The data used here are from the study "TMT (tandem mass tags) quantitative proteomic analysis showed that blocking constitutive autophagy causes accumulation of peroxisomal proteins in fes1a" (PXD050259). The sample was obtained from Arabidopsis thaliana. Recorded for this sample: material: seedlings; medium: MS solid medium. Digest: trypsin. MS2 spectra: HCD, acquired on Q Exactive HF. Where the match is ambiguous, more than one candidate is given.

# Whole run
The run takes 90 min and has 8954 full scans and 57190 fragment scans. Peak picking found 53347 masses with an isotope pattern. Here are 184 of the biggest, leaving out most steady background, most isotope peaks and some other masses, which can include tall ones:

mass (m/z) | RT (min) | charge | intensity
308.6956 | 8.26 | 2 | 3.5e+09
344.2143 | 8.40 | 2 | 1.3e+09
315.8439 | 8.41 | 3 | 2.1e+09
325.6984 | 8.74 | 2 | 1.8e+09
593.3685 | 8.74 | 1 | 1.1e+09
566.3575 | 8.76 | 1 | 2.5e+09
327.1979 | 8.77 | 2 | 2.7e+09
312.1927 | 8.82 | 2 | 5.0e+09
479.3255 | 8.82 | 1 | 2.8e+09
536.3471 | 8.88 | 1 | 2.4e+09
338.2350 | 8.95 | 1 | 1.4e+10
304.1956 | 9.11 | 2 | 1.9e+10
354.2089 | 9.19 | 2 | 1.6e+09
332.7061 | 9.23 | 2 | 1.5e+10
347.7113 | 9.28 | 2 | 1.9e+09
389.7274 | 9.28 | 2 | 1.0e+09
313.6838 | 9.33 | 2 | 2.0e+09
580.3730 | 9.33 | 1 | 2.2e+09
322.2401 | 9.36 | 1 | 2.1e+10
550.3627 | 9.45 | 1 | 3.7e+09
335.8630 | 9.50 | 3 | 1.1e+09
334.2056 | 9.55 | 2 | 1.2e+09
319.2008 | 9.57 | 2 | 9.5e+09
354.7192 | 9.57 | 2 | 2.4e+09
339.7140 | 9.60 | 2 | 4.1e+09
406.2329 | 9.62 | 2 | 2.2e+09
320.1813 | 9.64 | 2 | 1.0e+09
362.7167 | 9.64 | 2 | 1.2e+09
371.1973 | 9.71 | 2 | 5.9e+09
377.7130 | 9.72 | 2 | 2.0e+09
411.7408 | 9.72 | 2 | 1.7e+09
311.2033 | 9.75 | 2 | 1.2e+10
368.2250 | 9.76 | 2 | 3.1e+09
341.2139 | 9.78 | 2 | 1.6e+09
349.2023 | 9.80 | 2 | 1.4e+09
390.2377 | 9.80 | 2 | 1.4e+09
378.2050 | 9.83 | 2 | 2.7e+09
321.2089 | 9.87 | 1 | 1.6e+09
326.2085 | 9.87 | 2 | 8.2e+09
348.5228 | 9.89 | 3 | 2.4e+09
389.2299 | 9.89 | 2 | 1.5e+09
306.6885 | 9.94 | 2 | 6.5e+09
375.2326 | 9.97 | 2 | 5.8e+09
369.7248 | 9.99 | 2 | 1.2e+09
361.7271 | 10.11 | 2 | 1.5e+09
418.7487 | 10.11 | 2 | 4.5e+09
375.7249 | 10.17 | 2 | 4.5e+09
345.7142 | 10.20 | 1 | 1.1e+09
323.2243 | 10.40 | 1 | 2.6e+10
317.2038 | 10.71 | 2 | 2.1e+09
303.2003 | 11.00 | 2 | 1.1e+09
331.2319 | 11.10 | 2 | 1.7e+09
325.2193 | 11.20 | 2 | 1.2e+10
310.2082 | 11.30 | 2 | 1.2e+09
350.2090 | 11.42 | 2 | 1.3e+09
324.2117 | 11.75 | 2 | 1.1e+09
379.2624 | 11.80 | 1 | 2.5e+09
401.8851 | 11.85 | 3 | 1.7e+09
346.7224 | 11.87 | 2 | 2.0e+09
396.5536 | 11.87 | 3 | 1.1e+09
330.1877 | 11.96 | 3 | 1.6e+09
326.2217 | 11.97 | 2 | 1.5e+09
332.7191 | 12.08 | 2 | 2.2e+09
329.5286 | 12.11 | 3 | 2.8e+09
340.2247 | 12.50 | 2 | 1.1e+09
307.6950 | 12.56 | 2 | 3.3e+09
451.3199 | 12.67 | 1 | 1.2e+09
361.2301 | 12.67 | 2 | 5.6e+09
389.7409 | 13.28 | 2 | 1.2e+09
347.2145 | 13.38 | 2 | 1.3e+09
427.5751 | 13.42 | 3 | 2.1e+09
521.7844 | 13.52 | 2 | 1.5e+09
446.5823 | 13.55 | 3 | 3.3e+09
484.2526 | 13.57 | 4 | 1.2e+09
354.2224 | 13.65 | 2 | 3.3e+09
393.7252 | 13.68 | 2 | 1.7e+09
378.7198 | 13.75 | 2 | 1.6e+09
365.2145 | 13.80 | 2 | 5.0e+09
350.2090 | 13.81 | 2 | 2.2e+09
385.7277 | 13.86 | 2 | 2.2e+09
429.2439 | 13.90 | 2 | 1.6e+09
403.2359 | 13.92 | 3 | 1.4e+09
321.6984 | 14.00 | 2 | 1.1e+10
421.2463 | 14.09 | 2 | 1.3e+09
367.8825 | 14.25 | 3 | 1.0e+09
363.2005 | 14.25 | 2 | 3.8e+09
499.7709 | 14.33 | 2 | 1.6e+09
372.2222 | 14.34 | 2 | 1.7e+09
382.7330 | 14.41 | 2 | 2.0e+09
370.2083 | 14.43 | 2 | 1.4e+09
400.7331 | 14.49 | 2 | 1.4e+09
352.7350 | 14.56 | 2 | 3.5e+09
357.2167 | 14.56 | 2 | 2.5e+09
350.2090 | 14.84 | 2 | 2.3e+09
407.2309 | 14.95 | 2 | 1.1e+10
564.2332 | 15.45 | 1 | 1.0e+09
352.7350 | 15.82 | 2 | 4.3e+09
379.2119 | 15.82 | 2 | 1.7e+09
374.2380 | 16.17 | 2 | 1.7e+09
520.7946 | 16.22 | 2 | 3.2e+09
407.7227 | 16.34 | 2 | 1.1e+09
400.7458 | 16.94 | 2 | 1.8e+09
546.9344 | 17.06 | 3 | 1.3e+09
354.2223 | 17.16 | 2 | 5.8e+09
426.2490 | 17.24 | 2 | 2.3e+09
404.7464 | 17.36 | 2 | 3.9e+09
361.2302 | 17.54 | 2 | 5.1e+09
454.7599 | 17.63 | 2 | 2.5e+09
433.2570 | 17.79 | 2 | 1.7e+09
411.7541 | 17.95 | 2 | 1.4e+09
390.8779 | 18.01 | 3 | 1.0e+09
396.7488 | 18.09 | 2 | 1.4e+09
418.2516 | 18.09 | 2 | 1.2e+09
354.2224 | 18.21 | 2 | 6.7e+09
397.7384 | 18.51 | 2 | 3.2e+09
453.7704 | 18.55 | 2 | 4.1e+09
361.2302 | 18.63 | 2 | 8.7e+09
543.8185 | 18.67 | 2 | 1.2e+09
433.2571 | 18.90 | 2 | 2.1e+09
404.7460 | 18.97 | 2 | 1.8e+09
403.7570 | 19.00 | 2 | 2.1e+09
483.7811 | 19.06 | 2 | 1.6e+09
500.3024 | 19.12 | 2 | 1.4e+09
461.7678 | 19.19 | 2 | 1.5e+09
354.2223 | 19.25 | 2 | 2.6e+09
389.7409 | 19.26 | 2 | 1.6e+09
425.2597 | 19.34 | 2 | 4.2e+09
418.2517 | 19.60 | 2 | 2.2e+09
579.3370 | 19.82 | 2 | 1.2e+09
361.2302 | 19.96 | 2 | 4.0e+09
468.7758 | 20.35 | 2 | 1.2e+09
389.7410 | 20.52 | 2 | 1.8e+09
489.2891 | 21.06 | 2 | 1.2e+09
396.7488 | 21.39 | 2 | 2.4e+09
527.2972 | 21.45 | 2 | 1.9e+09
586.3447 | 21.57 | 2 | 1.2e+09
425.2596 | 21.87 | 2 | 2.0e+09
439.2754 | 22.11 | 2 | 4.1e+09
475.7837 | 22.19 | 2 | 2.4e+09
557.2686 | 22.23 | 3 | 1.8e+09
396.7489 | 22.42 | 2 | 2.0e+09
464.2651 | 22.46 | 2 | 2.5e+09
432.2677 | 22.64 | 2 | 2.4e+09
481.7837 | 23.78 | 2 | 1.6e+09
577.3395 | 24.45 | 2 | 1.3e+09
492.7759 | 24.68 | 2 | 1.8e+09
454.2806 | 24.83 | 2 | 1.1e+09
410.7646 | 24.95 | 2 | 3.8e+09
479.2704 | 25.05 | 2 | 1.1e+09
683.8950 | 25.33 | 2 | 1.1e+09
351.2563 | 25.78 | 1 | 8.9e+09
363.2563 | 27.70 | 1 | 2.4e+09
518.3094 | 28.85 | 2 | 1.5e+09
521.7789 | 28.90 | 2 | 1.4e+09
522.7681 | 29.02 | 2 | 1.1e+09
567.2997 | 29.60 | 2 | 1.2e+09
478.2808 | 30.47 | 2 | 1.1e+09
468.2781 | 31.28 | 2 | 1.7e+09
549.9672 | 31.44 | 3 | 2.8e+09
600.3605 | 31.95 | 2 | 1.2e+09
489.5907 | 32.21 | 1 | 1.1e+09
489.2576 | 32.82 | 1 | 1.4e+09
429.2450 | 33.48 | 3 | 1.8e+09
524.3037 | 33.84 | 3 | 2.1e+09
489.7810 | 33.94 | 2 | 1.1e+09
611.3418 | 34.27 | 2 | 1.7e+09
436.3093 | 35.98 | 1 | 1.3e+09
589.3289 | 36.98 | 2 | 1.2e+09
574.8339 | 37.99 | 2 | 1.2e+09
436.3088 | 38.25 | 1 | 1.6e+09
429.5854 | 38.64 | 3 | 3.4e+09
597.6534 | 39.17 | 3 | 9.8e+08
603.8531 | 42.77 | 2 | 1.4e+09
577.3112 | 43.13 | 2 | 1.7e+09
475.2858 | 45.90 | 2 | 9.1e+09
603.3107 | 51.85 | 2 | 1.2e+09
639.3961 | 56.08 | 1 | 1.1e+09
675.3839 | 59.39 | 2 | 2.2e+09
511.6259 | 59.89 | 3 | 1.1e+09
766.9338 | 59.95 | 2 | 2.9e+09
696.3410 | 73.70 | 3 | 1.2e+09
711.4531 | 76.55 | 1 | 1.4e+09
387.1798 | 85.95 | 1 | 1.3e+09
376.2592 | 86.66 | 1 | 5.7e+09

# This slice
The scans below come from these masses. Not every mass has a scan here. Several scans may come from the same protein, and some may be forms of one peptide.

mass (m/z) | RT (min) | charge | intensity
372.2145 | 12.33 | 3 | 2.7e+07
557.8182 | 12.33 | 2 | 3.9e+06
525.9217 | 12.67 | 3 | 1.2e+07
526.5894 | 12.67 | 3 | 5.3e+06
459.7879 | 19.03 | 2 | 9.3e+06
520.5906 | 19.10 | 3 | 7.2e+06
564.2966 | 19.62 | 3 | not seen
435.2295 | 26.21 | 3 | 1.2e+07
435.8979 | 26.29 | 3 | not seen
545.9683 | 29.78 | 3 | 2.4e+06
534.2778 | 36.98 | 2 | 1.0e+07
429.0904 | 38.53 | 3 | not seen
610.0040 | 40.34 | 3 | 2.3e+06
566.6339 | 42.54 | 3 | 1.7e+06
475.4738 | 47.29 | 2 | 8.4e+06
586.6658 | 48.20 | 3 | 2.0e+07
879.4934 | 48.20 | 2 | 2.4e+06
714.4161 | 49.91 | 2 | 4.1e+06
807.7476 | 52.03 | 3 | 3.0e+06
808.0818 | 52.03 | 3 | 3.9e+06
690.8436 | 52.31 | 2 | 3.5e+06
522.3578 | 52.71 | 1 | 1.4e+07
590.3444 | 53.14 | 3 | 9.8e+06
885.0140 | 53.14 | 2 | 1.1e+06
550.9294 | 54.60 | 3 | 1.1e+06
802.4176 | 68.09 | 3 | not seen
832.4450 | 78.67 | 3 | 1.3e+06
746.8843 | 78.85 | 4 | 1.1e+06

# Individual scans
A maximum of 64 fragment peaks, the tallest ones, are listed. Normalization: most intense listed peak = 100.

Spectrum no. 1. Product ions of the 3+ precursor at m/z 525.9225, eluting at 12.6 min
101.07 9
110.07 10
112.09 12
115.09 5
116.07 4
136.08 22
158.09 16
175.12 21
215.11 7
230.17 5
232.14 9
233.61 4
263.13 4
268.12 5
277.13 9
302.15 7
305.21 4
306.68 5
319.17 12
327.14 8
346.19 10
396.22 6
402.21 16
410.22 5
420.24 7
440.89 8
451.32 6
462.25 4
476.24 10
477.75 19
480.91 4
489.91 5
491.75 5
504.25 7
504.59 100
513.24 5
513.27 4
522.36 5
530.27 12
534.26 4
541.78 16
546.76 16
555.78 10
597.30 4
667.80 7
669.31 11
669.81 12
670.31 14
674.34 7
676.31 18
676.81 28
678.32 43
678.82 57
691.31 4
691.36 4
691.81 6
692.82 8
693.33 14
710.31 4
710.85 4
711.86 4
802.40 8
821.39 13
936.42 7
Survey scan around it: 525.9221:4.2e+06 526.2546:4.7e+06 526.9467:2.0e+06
Candidates, best first:
1. (+304.21)-DRDQYQM(+15.99)SGR - 99%
Peak annotations: immonium Q (101.07); immonium R-NH3 (112.09); immonium Y (136.08); y1-NH3 (158.09); y1 (175.12); y2-NH3 (215.11); y2 (232.14); y3-NH3 (302.15); whole tag (305.21); y3 (319.17); b3²⁺ (346.19); y4-CH4SO (402.21); b4²⁺ (410.22); b1 (420.24); b5²⁺ (491.75); parent-CH4SO³⁺ (504.59); y5-CH4SO (530.27); b6²⁺ (555.78); b3-NH3 (674.34); b3 (691.36); y6-CH4SO (693.33); b4-NH3 (802.40); y7-CH4SO (821.39); y8-CH4SO (936.42)

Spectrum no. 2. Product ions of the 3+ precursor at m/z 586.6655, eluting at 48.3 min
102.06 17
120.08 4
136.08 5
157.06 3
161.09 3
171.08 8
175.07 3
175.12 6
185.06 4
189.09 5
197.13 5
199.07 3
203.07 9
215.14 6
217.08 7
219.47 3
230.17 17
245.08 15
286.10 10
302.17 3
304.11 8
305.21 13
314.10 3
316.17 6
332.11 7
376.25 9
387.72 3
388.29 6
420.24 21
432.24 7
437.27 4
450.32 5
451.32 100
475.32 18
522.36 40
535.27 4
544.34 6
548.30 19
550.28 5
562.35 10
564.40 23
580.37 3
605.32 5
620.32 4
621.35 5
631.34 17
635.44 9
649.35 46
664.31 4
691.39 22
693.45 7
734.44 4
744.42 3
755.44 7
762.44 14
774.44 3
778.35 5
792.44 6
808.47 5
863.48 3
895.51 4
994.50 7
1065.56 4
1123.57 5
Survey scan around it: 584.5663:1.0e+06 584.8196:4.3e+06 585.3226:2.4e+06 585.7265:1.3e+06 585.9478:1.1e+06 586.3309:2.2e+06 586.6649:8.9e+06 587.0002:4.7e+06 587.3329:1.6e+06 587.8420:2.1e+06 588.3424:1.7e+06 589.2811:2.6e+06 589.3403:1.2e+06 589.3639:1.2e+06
Candidates, best first:
1. (+304.21)-DQTITSDEIK(+304.21) - 98%
Peak annotations: immonium E (102.06); int. TS-CO (161.09); int. TS-H2O (171.08); int. SD-CO (175.07); int. SD-H2O (185.06); int. TS (189.09); int. TI-H2O (197.13); int. SD (203.07); int. TI (215.14); int. DE-CO (217.08); int. DE (245.08); int. TSD-H2O (286.10); int. TSD (304.11); whole tag (305.21); int. SDE-H2O (314.10); int. SDE (332.11); b1 (420.24); y1 (451.32); b2 (548.30); y2 (564.40); a3 (621.35); b3-H2O (631.34); b3 (649.35); y3 (693.45); a4 (734.44); b4-H2O (744.42); b4 (762.44); y4 (808.47); b5 (863.48); y5 (895.51)

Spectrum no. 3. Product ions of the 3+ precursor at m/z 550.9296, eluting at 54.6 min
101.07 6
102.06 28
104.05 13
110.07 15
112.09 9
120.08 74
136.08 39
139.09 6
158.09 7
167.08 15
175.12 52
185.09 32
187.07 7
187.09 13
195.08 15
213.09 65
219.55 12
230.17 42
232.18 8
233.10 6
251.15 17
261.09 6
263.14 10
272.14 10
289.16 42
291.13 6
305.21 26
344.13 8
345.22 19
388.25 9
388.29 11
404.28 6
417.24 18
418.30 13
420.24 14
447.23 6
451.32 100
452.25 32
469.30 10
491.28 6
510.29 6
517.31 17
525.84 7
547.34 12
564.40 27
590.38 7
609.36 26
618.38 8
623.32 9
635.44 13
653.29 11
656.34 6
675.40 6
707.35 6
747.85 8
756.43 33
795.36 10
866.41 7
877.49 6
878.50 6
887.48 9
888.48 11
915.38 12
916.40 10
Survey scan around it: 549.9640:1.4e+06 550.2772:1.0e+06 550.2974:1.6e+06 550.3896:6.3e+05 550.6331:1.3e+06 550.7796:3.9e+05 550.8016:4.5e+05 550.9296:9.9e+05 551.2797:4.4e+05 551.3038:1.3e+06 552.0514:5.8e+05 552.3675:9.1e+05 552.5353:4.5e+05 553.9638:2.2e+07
Candidates, best first:
1. (+304.21)-M(+15.99)FGEAGDYDGIR - 99%
Peak annotations: immonium E (102.06); immonium M (104.05); immonium R-NH3 (112.09); immonium F (120.08); immonium Y (136.08); y1-NH3 (158.09); y1 (175.12); whole tag (305.21); y3 (345.22); b1 (452.25); y5 (623.32); b3 (656.34); y7 (795.36); y8 (866.41)

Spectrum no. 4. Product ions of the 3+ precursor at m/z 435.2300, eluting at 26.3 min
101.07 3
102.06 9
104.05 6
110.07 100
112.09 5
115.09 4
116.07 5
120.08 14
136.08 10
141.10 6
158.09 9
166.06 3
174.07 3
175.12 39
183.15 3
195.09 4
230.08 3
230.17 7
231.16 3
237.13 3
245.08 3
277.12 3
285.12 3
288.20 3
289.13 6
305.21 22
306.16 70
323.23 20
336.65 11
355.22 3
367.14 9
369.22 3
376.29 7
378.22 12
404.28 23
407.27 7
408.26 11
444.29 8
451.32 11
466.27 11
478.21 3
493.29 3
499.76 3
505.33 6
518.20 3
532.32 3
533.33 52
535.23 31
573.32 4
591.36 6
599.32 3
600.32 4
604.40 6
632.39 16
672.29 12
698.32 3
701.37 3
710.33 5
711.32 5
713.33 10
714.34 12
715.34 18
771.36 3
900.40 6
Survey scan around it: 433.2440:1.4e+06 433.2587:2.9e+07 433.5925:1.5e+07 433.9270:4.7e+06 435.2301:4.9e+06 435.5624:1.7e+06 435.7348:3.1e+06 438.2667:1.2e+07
Candidates, best first:
1. (+304.21)-VEVHGGDMR - 99%
Peak annotations: immonium E (102.06); immonium M (104.05); immonium H (110.07); immonium R-NH3 (112.09); y1-NH3 (158.09); y1 (175.12); int. HG (195.09); int. GGD (230.08); int. VH (237.13); y2-NH3 (289.13); whole tag (305.21); y2 (306.16); y6²⁺ (336.65); int. HGGD (367.14); a1 (376.29); b1 (404.28); y4 (478.21); b7²⁺ (499.76); a2 (505.33); y5-NH3 (518.20); b2 (533.33); y5 (535.23); a3 (604.40); b3 (632.39); y6 (672.29); y7 (771.36); y8 (900.40)

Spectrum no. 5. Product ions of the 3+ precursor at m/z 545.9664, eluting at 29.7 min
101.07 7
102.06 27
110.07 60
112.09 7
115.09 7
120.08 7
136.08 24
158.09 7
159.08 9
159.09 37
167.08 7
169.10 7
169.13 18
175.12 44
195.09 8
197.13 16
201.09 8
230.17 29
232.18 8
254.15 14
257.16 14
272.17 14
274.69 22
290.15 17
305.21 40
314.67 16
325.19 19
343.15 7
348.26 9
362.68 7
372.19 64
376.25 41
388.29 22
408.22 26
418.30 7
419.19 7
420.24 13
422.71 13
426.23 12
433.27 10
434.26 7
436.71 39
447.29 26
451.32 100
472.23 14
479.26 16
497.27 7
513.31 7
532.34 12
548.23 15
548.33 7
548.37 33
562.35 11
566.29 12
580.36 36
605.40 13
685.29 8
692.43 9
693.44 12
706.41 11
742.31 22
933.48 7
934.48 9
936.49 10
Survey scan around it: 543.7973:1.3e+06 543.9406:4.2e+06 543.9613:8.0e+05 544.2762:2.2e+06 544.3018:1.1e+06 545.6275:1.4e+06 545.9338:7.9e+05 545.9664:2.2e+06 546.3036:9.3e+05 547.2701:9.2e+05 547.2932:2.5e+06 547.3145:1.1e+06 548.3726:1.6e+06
Candidates, best first:
1. (+304.21)-AHDDEAIEK(+304.21) - 99%
Peak annotations: immonium E (102.06); immonium H (110.07); b2²⁺ (257.16); whole tag (305.21); b3²⁺ (314.67); a1 (348.26); b4²⁺ (372.19); b1 (376.25); b5²⁺ (436.71); y1 (451.32); b6²⁺ (472.23); b2 (513.31); y2-H2O (562.35); y2 (580.36); y3 (693.44)

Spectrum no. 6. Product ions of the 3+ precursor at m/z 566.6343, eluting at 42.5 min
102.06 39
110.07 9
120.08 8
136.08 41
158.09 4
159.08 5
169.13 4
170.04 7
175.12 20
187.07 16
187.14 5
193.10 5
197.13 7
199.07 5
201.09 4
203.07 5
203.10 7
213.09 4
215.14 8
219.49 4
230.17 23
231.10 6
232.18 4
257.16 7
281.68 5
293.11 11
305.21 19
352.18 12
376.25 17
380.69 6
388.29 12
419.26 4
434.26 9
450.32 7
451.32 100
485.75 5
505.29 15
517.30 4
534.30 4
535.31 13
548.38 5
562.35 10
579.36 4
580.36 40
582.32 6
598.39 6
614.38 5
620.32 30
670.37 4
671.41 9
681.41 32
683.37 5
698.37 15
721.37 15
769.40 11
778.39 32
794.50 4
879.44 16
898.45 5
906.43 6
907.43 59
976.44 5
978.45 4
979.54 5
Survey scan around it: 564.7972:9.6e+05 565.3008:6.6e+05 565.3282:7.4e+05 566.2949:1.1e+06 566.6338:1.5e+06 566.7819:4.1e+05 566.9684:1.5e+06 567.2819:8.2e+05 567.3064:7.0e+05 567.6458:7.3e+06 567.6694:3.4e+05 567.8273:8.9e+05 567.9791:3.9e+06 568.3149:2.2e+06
Candidates, best first:
1. (+304.21)-ETYAEEGYK(+304.21) - 98%
Peak annotations: immonium E (102.06); immonium Y (136.08); whole tag (305.21); b1 (434.26); y1 (451.32); b2-H2O (517.30); b2 (535.31); y2 (614.38); a3 (670.37); y3 (671.41); b3 (698.37); b4 (769.40); b5 (898.45)

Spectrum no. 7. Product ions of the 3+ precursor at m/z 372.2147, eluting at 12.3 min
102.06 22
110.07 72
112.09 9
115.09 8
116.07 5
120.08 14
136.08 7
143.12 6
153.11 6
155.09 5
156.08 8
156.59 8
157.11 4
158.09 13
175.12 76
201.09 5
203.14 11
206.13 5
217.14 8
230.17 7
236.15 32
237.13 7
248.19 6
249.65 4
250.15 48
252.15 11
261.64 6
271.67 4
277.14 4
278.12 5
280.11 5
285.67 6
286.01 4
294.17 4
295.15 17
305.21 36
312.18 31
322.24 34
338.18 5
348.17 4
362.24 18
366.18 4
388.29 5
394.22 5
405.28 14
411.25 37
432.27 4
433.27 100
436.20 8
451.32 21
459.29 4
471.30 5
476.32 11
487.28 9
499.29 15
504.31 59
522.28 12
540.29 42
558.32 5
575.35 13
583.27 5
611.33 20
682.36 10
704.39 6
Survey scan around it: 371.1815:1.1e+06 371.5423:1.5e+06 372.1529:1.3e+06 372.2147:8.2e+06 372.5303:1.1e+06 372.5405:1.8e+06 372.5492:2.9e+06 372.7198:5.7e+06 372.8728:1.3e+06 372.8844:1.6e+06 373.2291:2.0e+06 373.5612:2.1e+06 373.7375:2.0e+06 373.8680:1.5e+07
Candidates, best first:
1. (+304.21)-QAAEVHR - 99%
Peak annotations: immonium E (102.06); immonium H (110.07); immonium R-NH3 (112.09); y2²⁺ (156.59); y1-H2O (157.11); y1-NH3 (158.09); y1 (175.12); int. AE (201.09); y3²⁺ (206.13); int. VH (237.13); y4-H2O²⁺ (261.64); y2-H2O (294.17); y2-NH3 (295.15); whole tag (305.21); y2 (312.18); int. EVH-H2O (348.17); int. EVH (366.18); y3-NH3 (394.22); a1 (405.28); y3 (411.25); b1 (433.27); a2 (476.32); b2-NH3 (487.28); b2 (504.31); y4-H2O (522.28); y4 (540.29); b3-NH3 (558.32); b3 (575.35); y5 (611.33); y6 (682.36); b4 (704.39)

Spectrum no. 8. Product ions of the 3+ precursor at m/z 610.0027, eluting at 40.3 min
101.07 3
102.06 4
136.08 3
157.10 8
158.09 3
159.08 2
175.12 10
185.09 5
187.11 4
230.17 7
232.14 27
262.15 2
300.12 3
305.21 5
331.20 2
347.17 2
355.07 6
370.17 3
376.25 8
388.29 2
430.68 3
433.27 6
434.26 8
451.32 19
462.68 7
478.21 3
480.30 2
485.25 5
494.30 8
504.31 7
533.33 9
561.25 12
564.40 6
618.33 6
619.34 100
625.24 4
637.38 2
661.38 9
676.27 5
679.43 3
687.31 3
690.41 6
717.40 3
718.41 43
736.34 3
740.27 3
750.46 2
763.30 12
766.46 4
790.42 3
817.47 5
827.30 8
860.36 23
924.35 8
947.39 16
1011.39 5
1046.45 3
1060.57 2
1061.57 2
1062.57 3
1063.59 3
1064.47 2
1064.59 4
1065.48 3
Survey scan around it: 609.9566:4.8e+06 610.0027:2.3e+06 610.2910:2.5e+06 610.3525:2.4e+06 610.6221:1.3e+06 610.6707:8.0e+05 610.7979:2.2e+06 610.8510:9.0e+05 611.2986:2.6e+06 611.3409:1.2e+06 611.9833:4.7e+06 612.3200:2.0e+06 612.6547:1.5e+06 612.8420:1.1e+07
Candidates, best first:
1. (+304.21)-EVQEGGSASDLK(+304.21) - 90%
Peak annotations: immonium Q (101.07); immonium E (102.06); whole tag (305.21); b1 (434.26); y1 (451.32); b2 (533.33); y2 (564.40); b3 (661.38); y3 (679.43); y4 (766.46); b4 (790.42)
Probably co-isolated: (+304.21)-AGADVVSPSDM(+15.99)MDGR (3+), giving y1 (175.12); y2 (232.14); y3 (347.17); b2 (433.27); y4 (478.21); b3 (504.31); b4 (619.34); y5 (625.24); b5 (718.41); y6 (740.27); b6 (817.47); y7 (827.30); y8 (924.35); y9 (1011.39)

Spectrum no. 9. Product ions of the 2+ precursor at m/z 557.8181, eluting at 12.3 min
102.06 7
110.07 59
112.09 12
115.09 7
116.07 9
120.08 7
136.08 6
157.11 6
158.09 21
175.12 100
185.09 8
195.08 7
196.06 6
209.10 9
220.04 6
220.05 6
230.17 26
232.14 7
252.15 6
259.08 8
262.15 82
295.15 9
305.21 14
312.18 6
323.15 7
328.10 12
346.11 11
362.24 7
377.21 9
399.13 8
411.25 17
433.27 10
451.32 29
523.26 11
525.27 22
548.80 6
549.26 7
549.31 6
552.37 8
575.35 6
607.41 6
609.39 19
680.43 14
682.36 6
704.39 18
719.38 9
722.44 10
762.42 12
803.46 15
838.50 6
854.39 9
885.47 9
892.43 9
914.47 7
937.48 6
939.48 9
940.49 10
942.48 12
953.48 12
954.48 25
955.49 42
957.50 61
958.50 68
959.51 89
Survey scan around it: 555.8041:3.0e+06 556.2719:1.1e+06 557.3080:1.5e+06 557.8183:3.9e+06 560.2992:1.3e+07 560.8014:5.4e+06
Same neutral mass as scan 7, at another charge and at about the same time. Recurring here: that scan's b1, b3, b4, y1, y2, y3 and y6.
Candidates, best first:
1. (+304.21)-QAAEVHR - 95%
Peak annotations: immonium E (102.06); immonium H (110.07); immonium R-NH3 (112.09); y1-H2O (157.11); y1-NH3 (158.09); y1 (175.12); y2-NH3 (295.15); whole tag (305.21); y2 (312.18); y3 (411.25); b1 (433.27); y4-NH3 (523.26); parent-NH3²⁺ (549.31); b3 (575.35); y6 (682.36); b4 (704.39); b5 (803.46)

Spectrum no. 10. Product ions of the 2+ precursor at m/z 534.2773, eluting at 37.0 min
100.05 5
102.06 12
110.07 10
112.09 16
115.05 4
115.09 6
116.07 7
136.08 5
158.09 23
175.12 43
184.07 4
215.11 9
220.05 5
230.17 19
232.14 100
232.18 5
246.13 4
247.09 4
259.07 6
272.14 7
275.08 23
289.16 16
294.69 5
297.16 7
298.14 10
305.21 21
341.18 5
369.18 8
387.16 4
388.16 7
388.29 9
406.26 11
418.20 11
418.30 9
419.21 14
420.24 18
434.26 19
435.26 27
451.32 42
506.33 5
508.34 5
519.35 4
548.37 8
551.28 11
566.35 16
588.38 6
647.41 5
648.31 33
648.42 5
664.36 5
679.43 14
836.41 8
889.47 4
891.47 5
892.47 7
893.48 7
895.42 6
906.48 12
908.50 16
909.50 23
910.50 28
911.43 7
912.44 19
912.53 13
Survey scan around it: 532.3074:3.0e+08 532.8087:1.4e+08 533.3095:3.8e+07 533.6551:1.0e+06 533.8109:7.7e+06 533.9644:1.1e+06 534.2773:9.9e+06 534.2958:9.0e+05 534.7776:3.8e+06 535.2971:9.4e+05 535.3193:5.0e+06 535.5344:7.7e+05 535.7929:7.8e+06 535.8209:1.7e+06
Candidates, best first:
1. (+304.21)-DMLGDGR - 95%
Peak annotations: immonium R-NH3 (112.09); y1-NH3 (158.09); y1 (175.12); y2-NH3 (215.11); y2 (232.14); whole tag (305.21); y4-NH3 (387.16); b1 (420.24); b2 (551.28); y6 (648.31); b3 (664.36); b5 (836.41)

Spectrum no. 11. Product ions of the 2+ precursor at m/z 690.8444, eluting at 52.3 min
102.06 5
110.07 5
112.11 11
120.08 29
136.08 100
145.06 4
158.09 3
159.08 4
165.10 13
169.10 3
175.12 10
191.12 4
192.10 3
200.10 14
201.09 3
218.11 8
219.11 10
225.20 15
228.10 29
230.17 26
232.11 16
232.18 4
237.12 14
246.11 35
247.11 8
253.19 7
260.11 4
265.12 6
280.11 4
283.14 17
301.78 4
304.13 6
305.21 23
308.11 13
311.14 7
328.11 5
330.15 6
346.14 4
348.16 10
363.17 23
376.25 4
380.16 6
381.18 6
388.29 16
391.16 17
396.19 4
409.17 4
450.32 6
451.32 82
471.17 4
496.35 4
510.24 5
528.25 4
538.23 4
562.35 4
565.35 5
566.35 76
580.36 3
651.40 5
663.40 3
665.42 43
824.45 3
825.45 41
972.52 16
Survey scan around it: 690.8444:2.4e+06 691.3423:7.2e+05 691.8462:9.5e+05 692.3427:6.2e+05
Candidates, best first:
1. SGTYFC(+57.02)VDK(+304.21) - 99%
Peak annotations: immonium F (120.08); immonium Y (136.08); b2 (145.06); int. GT (159.08); a3 (218.11); b3-H2O (228.10); int. C(+57.02)V-CO (232.11); int. TY-CO (237.12); b3 (246.11); int. TY-H2O (247.11); int. C(+57.02)V (260.11); int. TY (265.12); int. FC(+57.02)-CO (280.11); int. YF-CO (283.14); whole tag (305.21); int. FC(+57.02) (308.11); int. YF (311.14); a4 (381.18); b4-H2O (391.16); b4 (409.17); y1 (451.32); int. YFC(+57.02) (471.17); b5-H2O (538.23); y2 (566.35); y3 (665.42); y4 (825.45); y5 (972.52)

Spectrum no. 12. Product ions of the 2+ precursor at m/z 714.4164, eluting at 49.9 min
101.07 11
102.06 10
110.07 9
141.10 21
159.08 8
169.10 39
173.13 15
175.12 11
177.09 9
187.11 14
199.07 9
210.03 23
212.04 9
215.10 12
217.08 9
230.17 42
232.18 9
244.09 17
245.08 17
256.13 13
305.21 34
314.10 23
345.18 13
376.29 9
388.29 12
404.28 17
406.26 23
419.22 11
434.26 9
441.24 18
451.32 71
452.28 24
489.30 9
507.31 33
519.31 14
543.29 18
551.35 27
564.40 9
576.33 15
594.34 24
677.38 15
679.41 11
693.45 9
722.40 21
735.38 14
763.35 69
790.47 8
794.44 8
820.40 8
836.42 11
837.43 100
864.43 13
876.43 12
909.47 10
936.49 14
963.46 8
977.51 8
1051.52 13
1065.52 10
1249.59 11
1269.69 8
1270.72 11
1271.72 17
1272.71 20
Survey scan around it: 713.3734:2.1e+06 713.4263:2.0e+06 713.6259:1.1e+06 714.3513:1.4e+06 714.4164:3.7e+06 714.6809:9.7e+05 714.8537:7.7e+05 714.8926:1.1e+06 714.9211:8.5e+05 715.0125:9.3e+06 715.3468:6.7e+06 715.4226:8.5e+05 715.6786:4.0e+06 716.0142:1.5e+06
Candidates, best first:
1. (+304.21)-VDTDELK(+304.21) - 90%
Peak annotations: immonium E (102.06); whole tag (305.21); a1 (376.29); b1 (404.28); y1 (451.32); b2 (519.31); y2 (564.40); y3 (693.45); b4 (735.38); y4-H2O (790.47); b5 (864.43); b6 (977.51)

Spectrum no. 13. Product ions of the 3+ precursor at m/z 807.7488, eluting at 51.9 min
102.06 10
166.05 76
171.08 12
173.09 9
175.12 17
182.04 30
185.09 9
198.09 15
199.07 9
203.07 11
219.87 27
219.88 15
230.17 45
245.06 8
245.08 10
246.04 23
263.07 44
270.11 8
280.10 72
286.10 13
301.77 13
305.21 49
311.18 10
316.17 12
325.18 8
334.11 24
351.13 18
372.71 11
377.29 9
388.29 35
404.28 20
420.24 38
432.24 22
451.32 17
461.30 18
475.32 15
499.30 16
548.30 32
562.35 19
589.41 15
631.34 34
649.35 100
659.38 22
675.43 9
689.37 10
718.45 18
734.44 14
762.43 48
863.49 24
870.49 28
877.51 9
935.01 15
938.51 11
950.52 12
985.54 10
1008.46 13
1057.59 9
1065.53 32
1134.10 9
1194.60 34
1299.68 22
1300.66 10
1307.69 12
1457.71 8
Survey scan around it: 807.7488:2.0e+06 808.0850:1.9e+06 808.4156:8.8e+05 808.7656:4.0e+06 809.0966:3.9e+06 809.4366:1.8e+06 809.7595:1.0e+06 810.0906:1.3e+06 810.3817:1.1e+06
Compared with scan 2, the neutral mass is about 663.25 Da heavier. The peaks in common include that scan's b1, b2, b3, b4 and b5.
Candidates, best first:
1. (+304.21)-DQTITSDEIK(+304.21)ETTANM(+15.99) - 99%
Peak annotations: immonium E (102.06); y1 (166.05); int. TA (173.09); int. SD (203.07); int. DE (245.08); y2-NH3 (263.07); y2 (280.10); whole tag (305.21); y3-NH3 (334.11); y3 (351.13); b1 (420.24); b2 (548.30); int. K(+304.21)E (562.35); b3-H2O (631.34); b3 (649.35); int. EIK(+304.21) (675.43); b4 (762.43); b5 (863.49); b10²⁺ (870.49); b11²⁺ (935.01); b6 (950.52); b12²⁺ (985.54); b7 (1065.53); b9 (1307.69)

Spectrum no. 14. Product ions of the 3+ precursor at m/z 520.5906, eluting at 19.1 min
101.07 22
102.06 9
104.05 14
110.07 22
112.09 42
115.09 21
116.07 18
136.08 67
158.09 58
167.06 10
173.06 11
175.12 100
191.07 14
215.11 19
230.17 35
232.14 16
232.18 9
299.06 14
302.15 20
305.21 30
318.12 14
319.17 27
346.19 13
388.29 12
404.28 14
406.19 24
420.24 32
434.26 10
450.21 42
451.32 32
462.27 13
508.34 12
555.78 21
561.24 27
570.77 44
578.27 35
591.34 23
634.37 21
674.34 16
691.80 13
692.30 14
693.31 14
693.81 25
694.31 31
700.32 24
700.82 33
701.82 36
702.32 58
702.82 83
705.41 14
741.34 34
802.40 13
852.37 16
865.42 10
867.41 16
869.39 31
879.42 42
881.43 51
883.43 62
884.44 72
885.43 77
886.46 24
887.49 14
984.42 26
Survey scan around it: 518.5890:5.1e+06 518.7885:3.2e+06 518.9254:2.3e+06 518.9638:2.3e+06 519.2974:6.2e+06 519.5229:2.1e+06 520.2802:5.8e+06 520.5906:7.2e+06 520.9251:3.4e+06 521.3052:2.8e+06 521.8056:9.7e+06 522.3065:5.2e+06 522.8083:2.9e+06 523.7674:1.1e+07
Compared with scan 1, this peptide measures about 16.00 Da lighter. Recurring here: scan 1's b1, b3²⁺, b6²⁺, y1, y2 and y3.
Candidates, best first:
1. (+304.21)-DRDQYQMSGR - 99%
Peak annotations: immonium Q (101.07); immonium M (104.05); immonium R-NH3 (112.09); immonium Y (136.08); y1-NH3 (158.09); y1 (175.12); y2-NH3 (215.11); y2 (232.14); y3-NH3 (302.15); whole tag (305.21); y3 (319.17); b3²⁺ (346.19); b1 (420.24); y4 (450.21); b6²⁺ (555.78); y5-NH3 (561.24); y9²⁺ (570.77); y5 (578.27); b3-NH3 (674.34); y6 (741.34); b4-NH3 (802.40); y7-NH3 (852.37); y7 (869.39); y8 (984.42)

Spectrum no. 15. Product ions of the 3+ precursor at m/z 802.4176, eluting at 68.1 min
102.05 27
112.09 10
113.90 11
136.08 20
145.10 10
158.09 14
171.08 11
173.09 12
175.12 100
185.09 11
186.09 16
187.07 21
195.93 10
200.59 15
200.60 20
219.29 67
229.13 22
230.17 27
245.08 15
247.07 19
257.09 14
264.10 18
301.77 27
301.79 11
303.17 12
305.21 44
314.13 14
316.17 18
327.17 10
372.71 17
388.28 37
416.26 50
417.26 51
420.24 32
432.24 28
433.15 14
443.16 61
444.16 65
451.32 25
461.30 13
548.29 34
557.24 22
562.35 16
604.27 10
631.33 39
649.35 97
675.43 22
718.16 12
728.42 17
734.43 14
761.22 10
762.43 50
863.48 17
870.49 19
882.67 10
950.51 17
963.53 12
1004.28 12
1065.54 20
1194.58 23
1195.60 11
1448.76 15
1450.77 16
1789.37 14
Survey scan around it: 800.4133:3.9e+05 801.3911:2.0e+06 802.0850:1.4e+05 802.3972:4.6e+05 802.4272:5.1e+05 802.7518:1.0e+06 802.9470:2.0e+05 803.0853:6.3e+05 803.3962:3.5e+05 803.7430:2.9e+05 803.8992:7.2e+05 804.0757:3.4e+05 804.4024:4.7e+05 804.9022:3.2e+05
Compared with scan 13, the neutral mass is about 15.99 Da lighter. The peaks in common include that scan's b1, b2, b3, b4, b5, b6, b7 and b10²⁺. Shifted by that mass: that scan's y2 to 264.10.
Candidates, best first:
1. (+304.21)-DQTITSDEIK(+304.21)ETTANM - 99%
Peak annotations: immonium E (102.05); y2-NH3 (247.07); y2 (264.10); whole tag (305.21); b1 (420.24); int. TSDE (433.15); b2 (548.29); b3-H2O (631.33); b3 (649.35); int. EIK(+304.21) (675.43); a4 (734.43); b4 (762.43); b5 (863.48); b10²⁺ (870.49); b6 (950.51); b7 (1065.54); b8 (1194.58)

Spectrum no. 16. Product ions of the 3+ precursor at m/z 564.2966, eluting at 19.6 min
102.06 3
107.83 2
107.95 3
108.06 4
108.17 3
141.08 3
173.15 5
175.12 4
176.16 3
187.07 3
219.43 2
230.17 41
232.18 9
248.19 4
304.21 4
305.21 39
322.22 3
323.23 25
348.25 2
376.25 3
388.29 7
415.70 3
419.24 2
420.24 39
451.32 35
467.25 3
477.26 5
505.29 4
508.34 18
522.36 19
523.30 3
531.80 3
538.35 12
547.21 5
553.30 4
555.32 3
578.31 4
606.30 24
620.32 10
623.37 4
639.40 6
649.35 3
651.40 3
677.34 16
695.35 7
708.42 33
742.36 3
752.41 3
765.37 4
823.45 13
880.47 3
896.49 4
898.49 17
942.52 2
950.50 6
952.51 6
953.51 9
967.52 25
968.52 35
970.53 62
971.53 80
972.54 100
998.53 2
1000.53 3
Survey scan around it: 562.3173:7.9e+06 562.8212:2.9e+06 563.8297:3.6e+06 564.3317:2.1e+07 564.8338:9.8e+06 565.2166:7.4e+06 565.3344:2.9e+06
Candidates, best first:
1. (+304.21)-N(+0.98)SGGGSTGETSK(+304.21) - 45%
2. something unlisted - 55%
Peak annotations: immonium E (102.06); whole tag (305.21); b1 (420.24); y1 (451.32); y2 (538.35); y3 (639.40); b6 (765.37)

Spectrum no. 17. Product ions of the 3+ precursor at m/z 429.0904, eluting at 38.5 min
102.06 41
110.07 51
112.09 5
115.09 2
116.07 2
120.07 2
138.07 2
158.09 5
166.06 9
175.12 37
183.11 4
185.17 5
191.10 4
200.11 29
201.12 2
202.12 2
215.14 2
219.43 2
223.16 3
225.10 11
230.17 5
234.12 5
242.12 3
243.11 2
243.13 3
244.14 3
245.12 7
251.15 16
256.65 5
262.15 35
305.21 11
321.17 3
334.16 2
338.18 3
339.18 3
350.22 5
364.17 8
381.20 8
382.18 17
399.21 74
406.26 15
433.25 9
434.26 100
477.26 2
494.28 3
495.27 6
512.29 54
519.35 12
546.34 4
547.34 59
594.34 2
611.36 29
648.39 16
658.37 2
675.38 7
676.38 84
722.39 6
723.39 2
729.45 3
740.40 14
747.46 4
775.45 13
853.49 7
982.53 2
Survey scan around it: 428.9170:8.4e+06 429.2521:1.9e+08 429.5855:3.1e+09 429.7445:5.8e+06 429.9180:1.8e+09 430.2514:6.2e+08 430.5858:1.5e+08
Candidates, best first: unidentified
Several fragments fit a peptide of similar m/z: (+304.21)-ELEVIHSR (3+), giving y1 (175.12); y2 (262.15); y3 (399.21); y4 (512.29); b2 (547.34); y5 (611.36); b3 (676.38); y6 (740.40); b4 (775.45); y7 (853.49)

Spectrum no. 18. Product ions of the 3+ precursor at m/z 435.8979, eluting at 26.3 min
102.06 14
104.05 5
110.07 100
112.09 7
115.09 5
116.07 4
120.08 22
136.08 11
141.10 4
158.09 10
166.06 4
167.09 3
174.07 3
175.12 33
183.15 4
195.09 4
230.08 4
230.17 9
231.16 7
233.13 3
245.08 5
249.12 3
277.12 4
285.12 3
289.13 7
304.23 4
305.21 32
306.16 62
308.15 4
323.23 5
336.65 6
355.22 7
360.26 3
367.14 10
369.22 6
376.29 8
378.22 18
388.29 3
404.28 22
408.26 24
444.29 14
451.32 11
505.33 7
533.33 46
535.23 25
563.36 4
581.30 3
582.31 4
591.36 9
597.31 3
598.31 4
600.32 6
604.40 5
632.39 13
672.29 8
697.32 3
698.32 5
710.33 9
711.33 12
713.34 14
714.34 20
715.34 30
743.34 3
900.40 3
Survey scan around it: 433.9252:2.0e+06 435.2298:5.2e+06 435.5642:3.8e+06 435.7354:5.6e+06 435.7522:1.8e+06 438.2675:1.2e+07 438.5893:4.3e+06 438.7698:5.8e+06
Candidates, best first:
1. (+304.21)-VEVHGGDMR selected as M+2 - 99%
Peak annotations: immonium E (102.06); immonium M (104.05); immonium H (110.07); immonium R-NH3 (112.09); y1-NH3 (158.09); int. HG-CO (167.09); y1 (175.12); int. HG (195.09); int. GGD (230.08); y2-NH3 (289.13); whole tag (305.21); y2 (306.16); y6²⁺ (336.65); int. HGGD (367.14); a1 (376.29); b1 (404.28); a2 (505.33); b2 (533.33); y5 (535.23); a3 (604.40); b3 (632.39); y6 (672.29); y8 (900.40)

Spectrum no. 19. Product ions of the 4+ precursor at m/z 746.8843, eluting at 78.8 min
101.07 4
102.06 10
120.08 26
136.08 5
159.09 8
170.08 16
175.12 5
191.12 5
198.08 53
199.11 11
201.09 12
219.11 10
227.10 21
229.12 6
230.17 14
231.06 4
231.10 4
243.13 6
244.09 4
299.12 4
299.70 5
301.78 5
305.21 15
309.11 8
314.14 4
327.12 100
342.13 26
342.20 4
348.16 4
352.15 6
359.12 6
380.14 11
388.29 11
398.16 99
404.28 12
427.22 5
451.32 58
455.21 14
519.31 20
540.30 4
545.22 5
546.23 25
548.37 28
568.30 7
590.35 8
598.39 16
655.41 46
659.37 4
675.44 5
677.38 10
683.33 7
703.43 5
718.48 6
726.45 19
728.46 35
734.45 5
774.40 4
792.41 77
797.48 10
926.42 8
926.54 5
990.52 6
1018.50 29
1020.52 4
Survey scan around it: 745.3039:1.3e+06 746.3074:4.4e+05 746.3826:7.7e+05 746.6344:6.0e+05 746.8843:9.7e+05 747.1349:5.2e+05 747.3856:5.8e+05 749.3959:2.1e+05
Candidates, best first:
1. (+304.21)-VDASDPEPEDLIDDQLEAAGFK(+304.21) selected as M+2 - 98%
Peak annotations: immonium Q (101.07); immonium E (102.06); immonium F (120.08); y2²⁺ (299.70); whole tag (305.21); int. DPE (342.13); int. DLI (342.20); int. DDQ (359.12); b1 (404.28); y1 (451.32); int. PEDL (455.21); b2 (519.31); int. PEDLI (568.30); b3 (590.35); y2 (598.39); y3 (655.41); b4-H2O (659.37); b4 (677.38); int. PEDLID (683.33); y4 (726.45); b5-H2O (774.40); b5 (792.41); y5 (797.48); y6 (926.54); b7 (1018.50)

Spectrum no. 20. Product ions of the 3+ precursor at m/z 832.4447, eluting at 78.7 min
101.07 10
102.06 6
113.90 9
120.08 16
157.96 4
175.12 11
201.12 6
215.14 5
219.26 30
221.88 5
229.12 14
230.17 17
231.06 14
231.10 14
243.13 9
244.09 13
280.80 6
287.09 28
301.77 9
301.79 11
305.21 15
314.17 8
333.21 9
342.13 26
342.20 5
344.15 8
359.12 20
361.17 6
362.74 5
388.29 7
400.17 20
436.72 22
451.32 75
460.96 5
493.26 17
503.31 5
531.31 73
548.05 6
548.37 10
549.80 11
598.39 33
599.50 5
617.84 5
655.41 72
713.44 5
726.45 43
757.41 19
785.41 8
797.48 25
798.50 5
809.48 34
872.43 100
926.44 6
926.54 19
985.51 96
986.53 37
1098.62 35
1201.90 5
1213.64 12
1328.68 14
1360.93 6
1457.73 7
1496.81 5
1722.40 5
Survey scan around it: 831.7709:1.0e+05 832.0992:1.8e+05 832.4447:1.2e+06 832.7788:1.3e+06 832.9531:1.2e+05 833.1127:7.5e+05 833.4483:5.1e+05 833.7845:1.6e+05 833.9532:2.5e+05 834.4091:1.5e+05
Candidates, best first:
1. (+304.21)-PEPEDLIDDQLEAAGFK(+304.21) - 99%
Peak annotations: immonium Q (101.07); immonium E (102.06); immonium F (120.08); int. DL-CO (201.12); int. LE-CO (215.14); int. DL (229.12); int. DD (231.06); int. LE (243.13); int. DQ (244.09); whole tag (305.21); int. LEA (314.17); int. PED (342.13); int. DLI (342.20); int. IDD (344.15); int. DDQ (359.12); y1 (451.32); a2 (503.31); b2 (531.31); y2 (598.39); y3 (655.41); y4 (726.45); b4 (757.41); y5 (797.48); b5 (872.43); y6 (926.54); b6 (985.51); b8 (1213.64)

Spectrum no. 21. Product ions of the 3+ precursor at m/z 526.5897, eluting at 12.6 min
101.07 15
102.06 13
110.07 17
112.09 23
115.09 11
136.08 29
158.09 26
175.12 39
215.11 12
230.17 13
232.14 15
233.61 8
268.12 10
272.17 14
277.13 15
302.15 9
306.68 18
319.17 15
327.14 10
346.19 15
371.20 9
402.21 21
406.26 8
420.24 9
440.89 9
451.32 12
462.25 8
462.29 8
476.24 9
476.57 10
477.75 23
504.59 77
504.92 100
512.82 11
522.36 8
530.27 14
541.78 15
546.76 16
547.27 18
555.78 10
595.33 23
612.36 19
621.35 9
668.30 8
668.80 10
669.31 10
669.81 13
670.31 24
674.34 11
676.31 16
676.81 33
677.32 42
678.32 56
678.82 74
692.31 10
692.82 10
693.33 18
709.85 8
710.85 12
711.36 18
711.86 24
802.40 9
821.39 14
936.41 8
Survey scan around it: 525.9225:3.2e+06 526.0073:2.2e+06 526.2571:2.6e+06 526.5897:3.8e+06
Candidates, best first:
1. (+304.21)-DRDQYQM(+15.99)SGR selected as M+2 - 99%
Peak annotations: immonium Q (101.07); immonium R-NH3 (112.09); immonium Y (136.08); y1-NH3 (158.09); y1 (175.12); y2-NH3 (215.11); y2 (232.14); y3-NH3 (302.15); y3 (319.17); b3²⁺ (346.19); y4-CH4SO (402.21); b1 (420.24); parent-CH4SO³⁺ (504.59); parent-CH4SO³⁺+i (504.92); y5-CH4SO (530.27); b6-NH3²⁺ (547.27); b6²⁺ (555.78); b3-NH3 (674.34); b9-H2O²⁺ (692.31); b9-H2O²⁺+i (692.82); b9-H2O²⁺+2i (693.33); b4-NH3 (802.40); y7-CH4SO (821.39); y8-CH4SO (936.41)

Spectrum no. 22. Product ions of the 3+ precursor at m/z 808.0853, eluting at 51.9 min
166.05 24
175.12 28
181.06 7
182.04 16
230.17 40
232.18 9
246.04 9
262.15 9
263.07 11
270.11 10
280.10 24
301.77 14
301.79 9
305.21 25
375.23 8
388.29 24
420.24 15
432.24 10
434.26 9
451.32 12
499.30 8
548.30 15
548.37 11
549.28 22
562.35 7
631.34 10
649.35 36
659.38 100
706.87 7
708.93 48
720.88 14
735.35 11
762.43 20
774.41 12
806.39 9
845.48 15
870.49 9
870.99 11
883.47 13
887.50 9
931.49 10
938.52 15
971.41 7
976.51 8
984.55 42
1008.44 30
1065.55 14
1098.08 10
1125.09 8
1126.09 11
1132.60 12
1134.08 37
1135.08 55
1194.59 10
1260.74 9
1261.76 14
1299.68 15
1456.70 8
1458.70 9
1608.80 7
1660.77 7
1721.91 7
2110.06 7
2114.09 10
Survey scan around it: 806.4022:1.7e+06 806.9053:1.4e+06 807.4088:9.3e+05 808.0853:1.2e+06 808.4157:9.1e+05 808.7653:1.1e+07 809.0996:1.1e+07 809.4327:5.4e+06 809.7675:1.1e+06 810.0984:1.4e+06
Candidates, best first:
1. (+304.21)-DQTITSDEIK(+304.21)ETTANM(+15.99) selected as M+1 - 99%
Peak annotations: y1 (166.05); y2-NH3 (263.07); y2 (280.10); whole tag (305.21); b1 (420.24); b2 (548.30); y7-NH3²⁺ (549.28); b3-H2O (631.34); b3 (649.35); b4 (762.43); b5-H2O (845.48); b10²⁺ (870.49); b10²⁺+i (870.99); b12-H2O²⁺ (976.51); b7 (1065.55); b8 (1194.59)

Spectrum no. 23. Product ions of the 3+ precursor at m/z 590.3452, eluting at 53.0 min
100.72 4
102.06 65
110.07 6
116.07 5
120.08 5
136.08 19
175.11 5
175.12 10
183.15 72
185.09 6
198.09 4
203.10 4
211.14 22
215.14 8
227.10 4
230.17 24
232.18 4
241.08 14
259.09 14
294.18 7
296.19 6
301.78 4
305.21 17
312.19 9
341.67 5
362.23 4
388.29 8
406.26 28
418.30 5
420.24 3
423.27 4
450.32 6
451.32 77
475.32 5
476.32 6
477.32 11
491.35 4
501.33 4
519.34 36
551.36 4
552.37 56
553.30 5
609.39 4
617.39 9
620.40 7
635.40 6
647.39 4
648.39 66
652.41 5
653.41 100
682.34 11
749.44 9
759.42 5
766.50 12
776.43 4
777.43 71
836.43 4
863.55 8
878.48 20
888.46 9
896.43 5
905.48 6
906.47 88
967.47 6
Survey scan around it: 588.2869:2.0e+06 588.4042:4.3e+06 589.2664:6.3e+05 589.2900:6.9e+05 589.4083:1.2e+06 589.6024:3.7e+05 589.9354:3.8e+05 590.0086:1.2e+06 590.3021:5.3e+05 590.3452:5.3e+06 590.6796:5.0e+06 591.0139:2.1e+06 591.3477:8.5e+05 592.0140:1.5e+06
Candidates, best first:
1. (+304.21)-TLEEEPITTK(+304.21) - 99%
Peak annotations: immonium E (102.06); int. TT-CO (175.11); int. PI-CO (183.15); int. TT-H2O (185.09); int. TT (203.10); int. PI (211.14); int. IT (215.14); int. EP (227.10); int. EE-H2O (241.08); int. EE (259.09); int. PIT-H2O (294.18); whole tag (305.21); int. PIT (312.19); b1 (406.26); y5-H2O²⁺ (423.27); y1 (451.32); a2 (491.35); b2-H2O (501.33); b2 (519.34); y2 (552.37); a3 (620.40); y3-H2O (635.40); b3 (648.39); y3 (653.41); a4 (749.44); b4-H2O (759.42); y4 (766.50); b4 (777.43); y5 (863.55); a5 (878.48); b5-H2O (888.46); b5 (906.47)

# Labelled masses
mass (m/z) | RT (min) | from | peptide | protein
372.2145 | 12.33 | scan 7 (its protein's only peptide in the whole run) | (+304.21)-QAAEVHR | MAP2A (rests on one peptide)
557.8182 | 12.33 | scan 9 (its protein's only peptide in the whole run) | (+304.21)-QAAEVHR | MAP2A (rests on one peptide)
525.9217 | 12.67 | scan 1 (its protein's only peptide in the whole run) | (+304.21)-DRDQYQM(+15.99)SGR | At4g25140 (rests on one peptide)
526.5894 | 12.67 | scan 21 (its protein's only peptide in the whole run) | (+304.21)-DRDQYQM(+15.99)SGR selected as M+2 | At4g25140 (rests on one peptide)
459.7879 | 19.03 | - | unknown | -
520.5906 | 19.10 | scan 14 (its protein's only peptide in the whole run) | (+304.21)-DRDQYQMSGR | At4g25140 (rests on one peptide)
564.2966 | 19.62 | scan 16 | (+304.21)-N(+0.98)SGGGSTGETSK(+304.21) (only a guess) | HDT3, if the peptide is right
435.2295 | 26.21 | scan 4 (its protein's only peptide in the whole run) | (+304.21)-VEVHGGDMR | CEN (rests on one peptide)
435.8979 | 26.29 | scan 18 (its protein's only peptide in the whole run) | (+304.21)-VEVHGGDMR selected as M+2 | CEN (rests on one peptide)
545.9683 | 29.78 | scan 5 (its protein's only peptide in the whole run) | (+304.21)-AHDDEAIEK(+304.21) | NRPB4 (rests on one peptide)
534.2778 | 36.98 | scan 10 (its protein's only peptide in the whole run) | (+304.21)-DMLGDGR | PAS1 (rests on one peptide)
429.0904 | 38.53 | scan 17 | unknown | -
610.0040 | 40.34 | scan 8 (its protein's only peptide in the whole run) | (+304.21)-EVQEGGSASDLK(+304.21) | ABC-type xenobiotic transporter (A0A7G2DRR1) (rests on one peptide)
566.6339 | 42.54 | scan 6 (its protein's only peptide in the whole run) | (+304.21)-ETYAEEGYK(+304.21) | TRO (rests on one peptide)
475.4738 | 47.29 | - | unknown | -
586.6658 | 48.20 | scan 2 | (+304.21)-DQTITSDEIK(+304.21) | FTRC
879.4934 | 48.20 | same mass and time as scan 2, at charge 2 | (+304.21)-DQTITSDEIK(+304.21) | FTRC
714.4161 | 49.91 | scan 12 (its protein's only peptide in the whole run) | (+304.21)-VDTDELK(+304.21) | TRX1 (rests on one peptide)
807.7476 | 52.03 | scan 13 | (+304.21)-DQTITSDEIK(+304.21)ETTANM(+15.99) | FTRC
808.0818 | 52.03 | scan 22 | (+304.21)-DQTITSDEIK(+304.21)ETTANM(+15.99) selected as M+1 | FTRC
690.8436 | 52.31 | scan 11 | SGTYFC(+57.02)VDK(+304.21) | FTRC
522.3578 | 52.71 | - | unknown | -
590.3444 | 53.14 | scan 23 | (+304.21)-TLEEEPITTK(+304.21) | At5g46580
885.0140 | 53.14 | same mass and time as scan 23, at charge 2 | (+304.21)-TLEEEPITTK(+304.21) | At5g46580
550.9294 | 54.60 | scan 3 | (+304.21)-M(+15.99)FGEAGDYDGIR | At5g46580
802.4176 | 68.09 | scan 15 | (+304.21)-DQTITSDEIK(+304.21)ETTANM | FTRC
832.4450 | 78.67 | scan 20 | (+304.21)-PEPEDLIDDQLEAAGFK(+304.21) | HDT3
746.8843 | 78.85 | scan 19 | (+304.21)-VDASDPEPEDLIDDQLEAAGFK(+304.21) selected as M+2 | HDT3

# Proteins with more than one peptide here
- Scans 2, 11, 13, 15 and 22: 3 peptides of Ferredoxin-thioredoxin reductase catalytic chain, chloroplastic (FTRC, Q9SJ89). These scans cover residues 55-63 and 131-146 of its 146 residues.
- Scans 3 and 23: 2 peptides of Pentatricopeptide repeat-containing protein At5g46580, chloroplastic (At5g46580, Q9LS25). These scans cover residues 52-61 and 300-311 of its 711 residues.
- Scans 19 and 20: 2 peptides of Histone deacetylase HDT3 (HDT3, Q9LZR5). These scans cover residues 94-115 of its 294 residues. Scan 16 may belong here too.